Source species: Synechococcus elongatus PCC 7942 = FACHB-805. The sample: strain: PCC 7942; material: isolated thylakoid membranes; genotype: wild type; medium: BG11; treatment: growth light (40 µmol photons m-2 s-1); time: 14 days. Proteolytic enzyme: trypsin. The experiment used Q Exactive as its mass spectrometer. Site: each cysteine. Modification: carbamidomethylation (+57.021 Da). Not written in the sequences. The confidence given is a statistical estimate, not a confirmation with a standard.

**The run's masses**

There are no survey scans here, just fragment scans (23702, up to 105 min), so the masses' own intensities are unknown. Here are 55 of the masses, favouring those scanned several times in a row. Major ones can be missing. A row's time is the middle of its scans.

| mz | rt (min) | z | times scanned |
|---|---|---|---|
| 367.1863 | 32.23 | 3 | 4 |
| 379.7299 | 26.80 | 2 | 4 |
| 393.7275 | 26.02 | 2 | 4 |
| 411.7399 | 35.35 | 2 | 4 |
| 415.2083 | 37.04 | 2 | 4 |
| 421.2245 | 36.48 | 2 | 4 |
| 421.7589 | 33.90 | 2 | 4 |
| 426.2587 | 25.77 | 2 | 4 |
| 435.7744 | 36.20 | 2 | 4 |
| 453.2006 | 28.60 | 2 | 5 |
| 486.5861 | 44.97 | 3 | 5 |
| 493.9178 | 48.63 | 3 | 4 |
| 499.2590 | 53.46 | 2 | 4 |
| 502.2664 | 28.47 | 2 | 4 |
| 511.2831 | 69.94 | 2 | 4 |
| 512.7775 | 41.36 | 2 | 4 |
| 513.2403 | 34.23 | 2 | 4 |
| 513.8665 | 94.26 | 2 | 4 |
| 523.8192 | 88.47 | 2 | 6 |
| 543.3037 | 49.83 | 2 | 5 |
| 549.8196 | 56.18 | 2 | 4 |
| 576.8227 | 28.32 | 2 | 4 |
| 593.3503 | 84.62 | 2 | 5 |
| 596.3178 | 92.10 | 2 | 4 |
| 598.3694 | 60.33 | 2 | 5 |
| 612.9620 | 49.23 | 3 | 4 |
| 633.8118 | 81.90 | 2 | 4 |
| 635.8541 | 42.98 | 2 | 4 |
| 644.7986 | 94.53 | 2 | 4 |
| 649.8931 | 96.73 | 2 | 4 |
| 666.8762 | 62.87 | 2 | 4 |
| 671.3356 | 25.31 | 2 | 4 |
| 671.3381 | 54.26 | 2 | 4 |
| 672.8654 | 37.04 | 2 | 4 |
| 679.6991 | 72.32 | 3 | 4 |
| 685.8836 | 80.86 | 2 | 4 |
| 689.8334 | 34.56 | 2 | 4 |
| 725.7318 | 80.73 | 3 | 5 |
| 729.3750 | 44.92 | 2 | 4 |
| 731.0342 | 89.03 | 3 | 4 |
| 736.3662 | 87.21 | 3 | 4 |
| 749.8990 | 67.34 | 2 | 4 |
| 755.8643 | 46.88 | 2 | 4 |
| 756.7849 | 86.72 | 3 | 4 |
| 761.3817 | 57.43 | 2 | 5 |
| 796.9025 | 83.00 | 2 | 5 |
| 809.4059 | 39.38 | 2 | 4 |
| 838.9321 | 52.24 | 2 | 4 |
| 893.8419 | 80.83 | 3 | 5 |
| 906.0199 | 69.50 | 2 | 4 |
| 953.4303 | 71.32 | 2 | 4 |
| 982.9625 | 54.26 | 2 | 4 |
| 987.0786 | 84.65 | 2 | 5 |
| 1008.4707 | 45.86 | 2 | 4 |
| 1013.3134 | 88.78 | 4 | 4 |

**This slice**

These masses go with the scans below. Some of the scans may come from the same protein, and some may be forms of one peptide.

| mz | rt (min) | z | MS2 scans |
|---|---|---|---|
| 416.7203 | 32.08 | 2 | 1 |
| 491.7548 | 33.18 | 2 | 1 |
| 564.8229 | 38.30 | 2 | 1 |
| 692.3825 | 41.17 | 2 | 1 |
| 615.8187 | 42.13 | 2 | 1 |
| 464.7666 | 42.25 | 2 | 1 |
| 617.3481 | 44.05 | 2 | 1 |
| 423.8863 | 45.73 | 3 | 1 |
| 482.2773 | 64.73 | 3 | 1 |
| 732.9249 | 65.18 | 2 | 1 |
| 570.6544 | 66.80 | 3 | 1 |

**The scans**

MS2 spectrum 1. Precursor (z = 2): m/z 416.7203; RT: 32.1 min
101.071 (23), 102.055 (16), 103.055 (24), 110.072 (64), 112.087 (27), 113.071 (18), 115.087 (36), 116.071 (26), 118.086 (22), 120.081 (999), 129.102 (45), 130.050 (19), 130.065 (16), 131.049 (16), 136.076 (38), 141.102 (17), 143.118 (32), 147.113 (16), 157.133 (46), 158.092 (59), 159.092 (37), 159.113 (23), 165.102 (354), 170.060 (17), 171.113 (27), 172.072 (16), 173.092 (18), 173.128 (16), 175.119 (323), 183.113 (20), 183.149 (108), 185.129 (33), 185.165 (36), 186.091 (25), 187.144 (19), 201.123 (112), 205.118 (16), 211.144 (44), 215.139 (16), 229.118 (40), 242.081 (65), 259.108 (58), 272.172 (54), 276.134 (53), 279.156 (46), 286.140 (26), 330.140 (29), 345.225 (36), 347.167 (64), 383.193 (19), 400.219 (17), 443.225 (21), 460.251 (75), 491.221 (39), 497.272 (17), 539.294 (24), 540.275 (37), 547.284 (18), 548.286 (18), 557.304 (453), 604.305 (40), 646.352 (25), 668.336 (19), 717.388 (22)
Likeliest peptide: FQPLGDR (0.75); anything else (0.25)
Fragment matches: imm. F = 120.08; y5 = 557.30; y1 = 175.12; PL-28 internal = 183.15; y4 = 460.25; y3 = 347.17; y1-17 = 158.09; b2-17 = 259.11; b2 = 276.13; y5^2+ = 279.16; PL internal = 211.14; y5-17 = 540.28; LG-28 internal = 143.12; y3-17 = 330.14; LG internal = 171.11; imm. R-17 = 112.09; LGD internal = 286.14; y5-18 = 539.29; imm. Q = 101.07; y4-17 = 443.23; y6-17 = 668.34; PLGD internal = 383.19

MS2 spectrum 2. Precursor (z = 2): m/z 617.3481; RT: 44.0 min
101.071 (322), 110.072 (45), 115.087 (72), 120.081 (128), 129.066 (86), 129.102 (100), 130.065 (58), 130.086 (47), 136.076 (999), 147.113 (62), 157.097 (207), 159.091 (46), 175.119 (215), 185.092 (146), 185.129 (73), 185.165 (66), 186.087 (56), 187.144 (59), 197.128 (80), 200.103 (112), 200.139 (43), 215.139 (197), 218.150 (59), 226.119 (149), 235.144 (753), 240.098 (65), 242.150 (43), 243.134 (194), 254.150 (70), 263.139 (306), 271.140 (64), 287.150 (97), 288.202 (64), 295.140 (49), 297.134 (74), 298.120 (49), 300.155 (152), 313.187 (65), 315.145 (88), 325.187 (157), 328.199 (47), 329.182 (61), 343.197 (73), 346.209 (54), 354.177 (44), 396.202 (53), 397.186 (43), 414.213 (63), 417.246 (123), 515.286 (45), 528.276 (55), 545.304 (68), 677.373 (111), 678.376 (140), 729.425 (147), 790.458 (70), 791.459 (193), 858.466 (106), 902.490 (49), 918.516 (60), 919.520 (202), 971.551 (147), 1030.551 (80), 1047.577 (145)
Likeliest peptide: YVLELAQAQAK (0.99)
Fragment matches: imm. Y = 136.08; a2 = 235.14; imm. Q = 101.07; b2 = 263.14; y9 = 971.55; y7 = 729.43; y4 = 417.25; y8 = 858.47; y1-18 = 129.10; y5 = 545.30; LAQ internal = 313.19; AQA internal = 271.14; y1 = 147.11; y3-17 = 329.18; y2 = 218.15; y5-17 = 528.28; y3 = 346.21; y1-17 = 130.09; y3-18 = 328.20; y2-18 = 200.14

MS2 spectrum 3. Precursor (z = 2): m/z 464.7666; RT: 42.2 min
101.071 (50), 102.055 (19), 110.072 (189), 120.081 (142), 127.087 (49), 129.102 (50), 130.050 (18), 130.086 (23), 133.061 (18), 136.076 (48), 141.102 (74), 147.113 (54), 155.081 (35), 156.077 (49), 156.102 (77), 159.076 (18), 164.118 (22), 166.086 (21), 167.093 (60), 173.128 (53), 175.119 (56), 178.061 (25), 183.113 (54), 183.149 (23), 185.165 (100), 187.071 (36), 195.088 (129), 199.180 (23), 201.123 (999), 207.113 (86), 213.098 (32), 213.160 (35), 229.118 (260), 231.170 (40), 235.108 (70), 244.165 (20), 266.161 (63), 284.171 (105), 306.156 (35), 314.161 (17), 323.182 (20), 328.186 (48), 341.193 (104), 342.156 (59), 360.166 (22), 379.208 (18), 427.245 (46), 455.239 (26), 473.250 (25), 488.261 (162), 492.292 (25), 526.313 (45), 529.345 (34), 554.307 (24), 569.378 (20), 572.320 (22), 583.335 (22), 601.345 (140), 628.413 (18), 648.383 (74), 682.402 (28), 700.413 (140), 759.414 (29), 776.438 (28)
Likeliest peptide: DIVLFGHK (0.99)
Fragment matches: a2 = 201.12; b2 = 229.12; imm. H = 110.07; y4 = 488.26; imm. F = 120.08; y6 = 700.41; y5 = 601.35; GH internal = 195.09; y2 = 284.17; y3 = 341.19; IV-28 internal = 185.17; y2-18 = 266.16; GH-28 internal = 167.09; FGH internal = 342.16; y1 = 147.11; y1-18 = 129.10; b3 = 328.19; IV internal = 213.16; LFGH internal = 455.24; y1-17 = 130.09; y3-18 = 323.18

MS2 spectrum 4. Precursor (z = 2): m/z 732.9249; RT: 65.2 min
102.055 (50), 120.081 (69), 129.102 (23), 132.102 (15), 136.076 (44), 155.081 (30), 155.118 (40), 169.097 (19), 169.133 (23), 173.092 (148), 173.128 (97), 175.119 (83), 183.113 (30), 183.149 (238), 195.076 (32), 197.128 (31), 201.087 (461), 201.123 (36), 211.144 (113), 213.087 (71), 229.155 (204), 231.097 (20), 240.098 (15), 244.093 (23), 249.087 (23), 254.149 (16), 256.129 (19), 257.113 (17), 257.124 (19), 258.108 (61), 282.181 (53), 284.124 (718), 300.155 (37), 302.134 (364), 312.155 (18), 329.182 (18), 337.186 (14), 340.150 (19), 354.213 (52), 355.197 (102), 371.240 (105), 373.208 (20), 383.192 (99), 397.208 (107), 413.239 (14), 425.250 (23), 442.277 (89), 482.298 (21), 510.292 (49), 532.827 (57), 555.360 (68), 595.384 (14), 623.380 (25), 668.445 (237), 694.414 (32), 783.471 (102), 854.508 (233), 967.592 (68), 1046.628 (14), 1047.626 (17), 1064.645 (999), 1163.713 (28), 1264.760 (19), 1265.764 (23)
Likeliest peptide: AETVPIADLLAPVR (0.99)
Fragment matches: y10 = 1064.65; b3-18 = 284.12; b2 = 201.09; b3 = 302.13; PI-28 internal = 183.15; y6 = 668.45; y8 = 854.51; a2 = 173.09; PI internal = 211.14; PIAD internal = 397.21; y3 = 371.24; y7 = 783.47; b4-18 = 383.19; TV-28 internal = 173.13; y4 = 442.28; y1 = 175.12; ET-18 internal = 213.09; y5 = 555.36; y9 = 967.59; y10^2+ = 532.83; PIA internal = 282.18; y3-17 = 354.21; imm. E = 102.06; PIADL internal = 510.29; IAD internal = 300.16; TV internal = 201.12; VP internal = 197.13; TV-18 internal = 183.11; y11 = 1163.71; PIADLL internal = 623.38; VP-28 internal = 169.13; y12 isotope = 1265.76; y4-17 = 425.25; ET internal = 231.10; AP internal = 169.10; y12 = 1264.76; y10-17 = 1047.63; IADL internal = 413.24; y10-18 = 1046.63

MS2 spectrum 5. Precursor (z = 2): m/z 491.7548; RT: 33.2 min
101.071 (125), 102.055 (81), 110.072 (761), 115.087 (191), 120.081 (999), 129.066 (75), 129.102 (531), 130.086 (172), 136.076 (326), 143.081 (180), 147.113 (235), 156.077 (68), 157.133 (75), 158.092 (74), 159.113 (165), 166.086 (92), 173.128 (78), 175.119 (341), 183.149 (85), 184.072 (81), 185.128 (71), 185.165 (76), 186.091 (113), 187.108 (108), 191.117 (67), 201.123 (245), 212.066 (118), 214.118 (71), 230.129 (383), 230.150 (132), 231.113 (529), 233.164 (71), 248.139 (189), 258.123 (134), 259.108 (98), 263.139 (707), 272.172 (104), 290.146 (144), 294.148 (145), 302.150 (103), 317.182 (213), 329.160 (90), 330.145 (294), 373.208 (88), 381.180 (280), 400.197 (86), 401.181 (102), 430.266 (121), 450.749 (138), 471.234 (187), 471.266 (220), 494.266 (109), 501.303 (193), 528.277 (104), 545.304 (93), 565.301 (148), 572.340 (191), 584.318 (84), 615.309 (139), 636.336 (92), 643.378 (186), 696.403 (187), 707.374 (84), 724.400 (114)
Likeliest peptide: QFAAALSM[Oxidation]K (0.99)
Fragment matches: imm. F = 120.08; y1-18 = 129.10; b3-17 = 330.15; y3 = 381.18; y1 = 147.11; y3-64 = 317.18; y5-64 = 501.30; y6-64 = 572.34; a2 = 248.14; b5-18 = 471.23; y7-64 = 643.38; y1-17 = 130.09; y5 = 565.30; y2 = 294.15; b2-18 = 258.12; y2-64 = 230.15; a1 = 101.07; y4-64 = 430.27; y4 = 494.27; b4-17 = 401.18; b2-17 = 259.11; y6 = 636.34; b3-18 = 329.16; b4-18 = 400.20; b6-18 = 584.32; y7 = 707.37; AAA internal = 214.12

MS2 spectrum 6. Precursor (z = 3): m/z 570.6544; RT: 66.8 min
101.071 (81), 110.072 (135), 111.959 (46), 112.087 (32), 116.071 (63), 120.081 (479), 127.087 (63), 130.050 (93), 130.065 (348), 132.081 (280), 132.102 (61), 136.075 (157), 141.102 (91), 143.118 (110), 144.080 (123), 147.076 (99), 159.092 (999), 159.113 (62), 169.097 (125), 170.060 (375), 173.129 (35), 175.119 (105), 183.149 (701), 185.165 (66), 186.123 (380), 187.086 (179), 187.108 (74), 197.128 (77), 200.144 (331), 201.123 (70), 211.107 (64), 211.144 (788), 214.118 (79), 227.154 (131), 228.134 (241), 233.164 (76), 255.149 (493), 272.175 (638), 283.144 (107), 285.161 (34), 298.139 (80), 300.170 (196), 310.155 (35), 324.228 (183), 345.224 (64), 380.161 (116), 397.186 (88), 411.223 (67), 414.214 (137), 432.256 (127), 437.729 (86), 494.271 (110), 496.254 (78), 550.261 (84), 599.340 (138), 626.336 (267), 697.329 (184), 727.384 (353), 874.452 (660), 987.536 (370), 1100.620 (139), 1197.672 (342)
Likeliest peptide: WLNVPLIFTGHSLGR (0.99)
Fragment matches: imm. W = 159.09; PL internal = 211.14; PL-28 internal = 183.15; y8 = 874.45; a2 = 272.18; imm. F = 120.08; NV-28 internal = 186.12; y9 = 987.54; y7 = 727.38; y11 = 1197.67; y6 = 626.34; LN internal = 228.13; b2 = 300.17; PLI internal = 324.23; y10 = 1100.62; y11^2+ = 599.34; b3 = 414.21; imm. H = 110.07; y4 = 432.26; y9^2+ = 494.27; y1 = 175.12; b3-17 = 397.19; y8^2+ = 437.73; NV internal = 214.12; b4-17 = 496.25; VP internal = 197.13; SL internal = 201.12; y3 = 345.22; SL-28 internal = 173.13; y5^2+ = 285.16; imm. R-17 = 112.09

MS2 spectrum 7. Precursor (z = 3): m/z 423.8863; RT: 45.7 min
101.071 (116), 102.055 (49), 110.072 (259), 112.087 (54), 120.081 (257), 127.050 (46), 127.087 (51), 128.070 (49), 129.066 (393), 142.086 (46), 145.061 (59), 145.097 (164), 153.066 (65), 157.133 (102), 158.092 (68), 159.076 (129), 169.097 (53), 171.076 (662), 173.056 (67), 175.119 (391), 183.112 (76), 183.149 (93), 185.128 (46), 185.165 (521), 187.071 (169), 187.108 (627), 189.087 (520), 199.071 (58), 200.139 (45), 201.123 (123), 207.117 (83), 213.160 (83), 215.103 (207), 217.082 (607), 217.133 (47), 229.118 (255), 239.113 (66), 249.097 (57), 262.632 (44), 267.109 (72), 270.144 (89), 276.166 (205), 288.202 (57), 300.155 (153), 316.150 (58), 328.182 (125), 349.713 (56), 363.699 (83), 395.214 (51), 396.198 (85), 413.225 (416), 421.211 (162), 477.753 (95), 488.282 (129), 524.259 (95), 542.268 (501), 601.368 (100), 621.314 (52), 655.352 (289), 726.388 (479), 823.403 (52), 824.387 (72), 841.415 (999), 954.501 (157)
Likeliest peptide: TDVIDALEHTR (0.99)
Fragment matches: y7 = 841.42; DV-28 internal = 187.11; b2 = 217.08; VI-28 internal = 185.17; a2 = 189.09; y4 = 542.27; y6 = 726.39; y3 = 413.23; y1 = 175.12; y5 = 655.35; imm. H = 110.07; ID internal = 229.12; DV internal = 215.10; y2 = 276.17; DA internal = 187.07; y7^2+ = 421.21; y8 = 954.50; IDA internal = 300.16; DA-28 internal = 159.08; y5^2+ = 328.18; ID-28 internal = 201.12; AL-28 internal = 157.13; y4-18 = 524.26; y8^2+ = 477.75; y3-17 = 396.20; y3^2+ = 207.12; y6^2+ = 363.70; VI internal = 213.16; EH internal = 267.11; y7-17 = 824.39; y1-17 = 158.09; HT internal = 239.11; b2-18 = 199.07; b3 = 316.15; EH-18 internal = 249.10; imm. R-17 = 112.09; y7-18 = 823.40; y3-18 = 395.21; imm. E = 102.06; AL internal = 185.13; y4-18^2+ = 262.63

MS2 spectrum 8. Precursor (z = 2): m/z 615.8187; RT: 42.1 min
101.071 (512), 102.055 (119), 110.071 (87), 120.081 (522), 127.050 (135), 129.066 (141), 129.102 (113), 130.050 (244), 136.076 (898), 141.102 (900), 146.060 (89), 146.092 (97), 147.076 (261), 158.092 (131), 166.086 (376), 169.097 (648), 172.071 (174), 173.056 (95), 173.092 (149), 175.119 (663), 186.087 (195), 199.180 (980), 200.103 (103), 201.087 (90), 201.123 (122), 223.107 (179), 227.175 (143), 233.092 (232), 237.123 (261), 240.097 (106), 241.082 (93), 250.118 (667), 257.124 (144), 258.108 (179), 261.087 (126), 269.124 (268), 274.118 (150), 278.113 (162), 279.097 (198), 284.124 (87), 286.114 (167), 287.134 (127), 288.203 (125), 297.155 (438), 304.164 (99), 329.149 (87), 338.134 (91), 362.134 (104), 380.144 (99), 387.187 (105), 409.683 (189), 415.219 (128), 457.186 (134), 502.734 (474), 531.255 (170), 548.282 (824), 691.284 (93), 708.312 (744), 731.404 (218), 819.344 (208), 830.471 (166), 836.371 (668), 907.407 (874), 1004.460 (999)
Likeliest peptide: LIPAQCPFER (0.99)
Fragment matches: y8 = 1004.46; a2 = 199.18; PA-28 internal = 141.10; y7 = 907.41; y4 = 548.28; y5 = 708.31; y6 = 836.37; y1 = 175.12; PA internal = 169.10; imm. F = 120.08; imm. Q = 101.07; y8^2+ = 502.73; PAQ internal = 297.16; y6-17 = 819.34; y6-18^2+ = 409.68; y4-17 = 531.26; b2 = 227.18; PAQC internal = 457.19; y1-17 = 158.09; y2-17 = 287.13; imm. E = 102.06; AQ internal = 200.10; y2 = 304.16; y5-17 = 691.28

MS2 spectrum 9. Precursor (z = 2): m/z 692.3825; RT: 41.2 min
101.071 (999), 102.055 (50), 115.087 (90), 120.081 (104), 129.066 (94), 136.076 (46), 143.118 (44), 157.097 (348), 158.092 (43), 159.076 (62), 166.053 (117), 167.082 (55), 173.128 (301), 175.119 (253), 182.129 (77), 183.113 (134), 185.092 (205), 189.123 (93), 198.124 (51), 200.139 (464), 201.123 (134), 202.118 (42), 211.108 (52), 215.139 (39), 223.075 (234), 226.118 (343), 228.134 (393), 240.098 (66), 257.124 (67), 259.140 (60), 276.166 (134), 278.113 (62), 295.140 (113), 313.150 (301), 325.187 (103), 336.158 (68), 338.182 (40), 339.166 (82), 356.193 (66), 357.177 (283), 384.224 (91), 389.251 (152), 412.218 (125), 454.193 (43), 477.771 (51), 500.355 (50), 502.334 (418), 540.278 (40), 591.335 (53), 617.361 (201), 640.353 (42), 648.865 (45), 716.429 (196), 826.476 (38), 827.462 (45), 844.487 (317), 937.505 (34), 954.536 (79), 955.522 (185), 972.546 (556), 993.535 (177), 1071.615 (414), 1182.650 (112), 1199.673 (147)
Likeliest peptide: SPQVQQVDIITR (0.99)
Fragment matches: imm. Q = 101.07; y8 = 972.55; QV-28 internal = 200.14; y4 = 502.33; y9 = 1071.62; QV internal = 228.13; a2 = 157.10; PQ internal = 226.12; y7 = 844.49; b3 = 313.15; y1 = 175.12; b2 = 185.09; y5 = 617.36; y6 = 716.43; y8-17 = 955.52; y3 = 389.25; y10 = 1199.67; y2 = 276.17; b4 = 412.22; b3-18 = 295.14; y10-17 = 1182.65; PQV internal = 325.19; a4 = 384.22; y8-18 = 954.54; QQ internal = 257.12; QVQ internal = 356.19; y2-17 = 259.14; b2-18 = 167.08; y10-18^2+ = 591.34; PQ-28 internal = 198.12; y8-18^2+ = 477.77; y7-17 = 827.46; y11^2+ = 648.87; y1-17 = 158.09; y11-17^2+ = 640.35; b5 = 540.28; IT internal = 215.14; y7-18 = 826.48

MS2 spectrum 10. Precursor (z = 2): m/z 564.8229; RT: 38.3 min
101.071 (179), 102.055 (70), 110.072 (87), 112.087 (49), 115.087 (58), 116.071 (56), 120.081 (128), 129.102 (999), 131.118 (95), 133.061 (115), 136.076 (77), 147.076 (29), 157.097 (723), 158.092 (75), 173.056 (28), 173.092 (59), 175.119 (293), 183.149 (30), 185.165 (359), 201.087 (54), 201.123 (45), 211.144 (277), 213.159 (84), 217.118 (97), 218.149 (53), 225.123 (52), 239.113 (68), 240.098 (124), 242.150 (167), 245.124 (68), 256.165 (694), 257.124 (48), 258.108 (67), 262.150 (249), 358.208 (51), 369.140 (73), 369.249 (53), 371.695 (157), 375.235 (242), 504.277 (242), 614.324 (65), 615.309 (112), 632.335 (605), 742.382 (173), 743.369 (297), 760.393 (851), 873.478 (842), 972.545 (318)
Likeliest peptide: GVVLQQELSR (0.99)
Fragment matches: a2 = 129.10; y6 = 760.39; y7 = 873.48; b2 = 157.10; b3 = 256.17; y5 = 632.34; VL-28 internal = 185.17; y8 = 972.55; y6-17 = 743.37; y1 = 175.12; y2 = 262.15; y3 = 375.24; y4 = 504.28; imm. Q = 101.07; y6-18 = 742.38; LQ internal = 242.15; y6-18^2+ = 371.70; QE-18 internal = 240.10; y5-17 = 615.31; VL internal = 213.16; y1-17 = 158.09; imm. E = 102.06; y2-17 = 245.12; QE internal = 258.11; y5-18 = 614.32; b4 = 369.25; y3-17 = 358.21; imm. R-17 = 112.09; QQ internal = 257.12; LS internal = 201.12

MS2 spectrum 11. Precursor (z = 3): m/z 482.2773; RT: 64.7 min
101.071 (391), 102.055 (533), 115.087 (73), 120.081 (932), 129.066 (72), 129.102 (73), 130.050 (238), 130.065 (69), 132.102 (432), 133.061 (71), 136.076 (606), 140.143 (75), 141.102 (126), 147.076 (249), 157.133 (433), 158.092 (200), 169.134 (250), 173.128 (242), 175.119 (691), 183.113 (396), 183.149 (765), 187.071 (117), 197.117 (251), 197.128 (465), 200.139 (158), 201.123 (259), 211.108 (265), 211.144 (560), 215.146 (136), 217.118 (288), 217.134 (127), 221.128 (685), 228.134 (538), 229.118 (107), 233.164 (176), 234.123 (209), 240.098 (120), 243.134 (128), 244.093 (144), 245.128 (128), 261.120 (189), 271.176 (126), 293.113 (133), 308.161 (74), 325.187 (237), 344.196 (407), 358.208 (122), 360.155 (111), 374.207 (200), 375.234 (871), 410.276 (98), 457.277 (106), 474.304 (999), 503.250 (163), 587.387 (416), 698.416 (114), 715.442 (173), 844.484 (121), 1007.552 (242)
Likeliest peptide: LNPLYEQLVSLR (0.99)
Fragment matches: y4 = 474.30; y3 = 375.23; y1 = 175.12; imm. Y = 136.08; b2 = 228.13; imm. E = 102.06; y5 = 587.39; imm. Q = 101.07; b2-17 = 211.11; y8 = 1007.55; b3 = 325.19; y1-17 = 158.09; PLY internal = 374.21; y6 = 715.44; PLYE internal = 503.25; a2 = 200.14; y2-17 = 271.18; y3-17 = 358.21; y7 = 844.48; y6-17 = 698.42; y4-17 = 457.28; b3-17 = 308.16

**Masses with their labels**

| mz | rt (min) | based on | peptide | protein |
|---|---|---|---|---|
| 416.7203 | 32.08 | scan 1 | FQPLGDR (uncertain) | sucrose-phosphate synthase (Q31Q29), if the peptide is right |
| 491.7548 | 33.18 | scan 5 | QFAAALSM[Oxidation]K | Mo-dependent nitrogenase C-terminal domain-containing protein (Q31P48) |
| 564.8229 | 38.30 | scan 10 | GVVLQQELSR | sucrose-phosphate synthase (Q31Q29) |
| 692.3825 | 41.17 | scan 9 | SPQVQQVDIITR | sucrose-phosphate synthase (Q31Q29) |
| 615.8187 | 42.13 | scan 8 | LIPAQCPFER | Mo-dependent nitrogenase C-terminal domain-containing protein (Q31P48) |
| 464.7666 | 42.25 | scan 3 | DIVLFGHK | Mo-dependent nitrogenase C-terminal domain-containing protein (Q31P48) |
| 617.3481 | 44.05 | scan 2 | YVLELAQAQAK | sucrose-phosphate synthase (Q31Q29) |
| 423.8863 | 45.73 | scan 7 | TDVIDALEHTR | Mo-dependent nitrogenase C-terminal domain-containing protein (Q31P48) |
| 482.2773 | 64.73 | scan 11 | LNPLYEQLVSLR | Mo-dependent nitrogenase C-terminal domain-containing protein (Q31P48) |
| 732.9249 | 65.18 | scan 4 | AETVPIADLLAPVR | Mo-dependent nitrogenase C-terminal domain-containing protein (Q31P48) |
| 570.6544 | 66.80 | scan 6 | WLNVPLIFTGHSLGR | sucrose-phosphate synthase (Q31Q29) |

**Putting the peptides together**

- Scans 2, 6, 9 and 10: 4 peptides of sucrose-phosphate synthase (Synpcc7942_0808, Q31Q29). These scans cover residues 36-58, 140-154 and 237-246 of its 709 residues. Scan 1 may belong here too.
- Scans 3, 4, 5, 7, 8 and 11: 6 peptides of Mo-dependent nitrogenase C-terminal domain-containing protein (Synpcc7942_1141, Q31P48). These scans cover residues 98-117, 126-139, 159-176 and 186-197 of its 228 residues.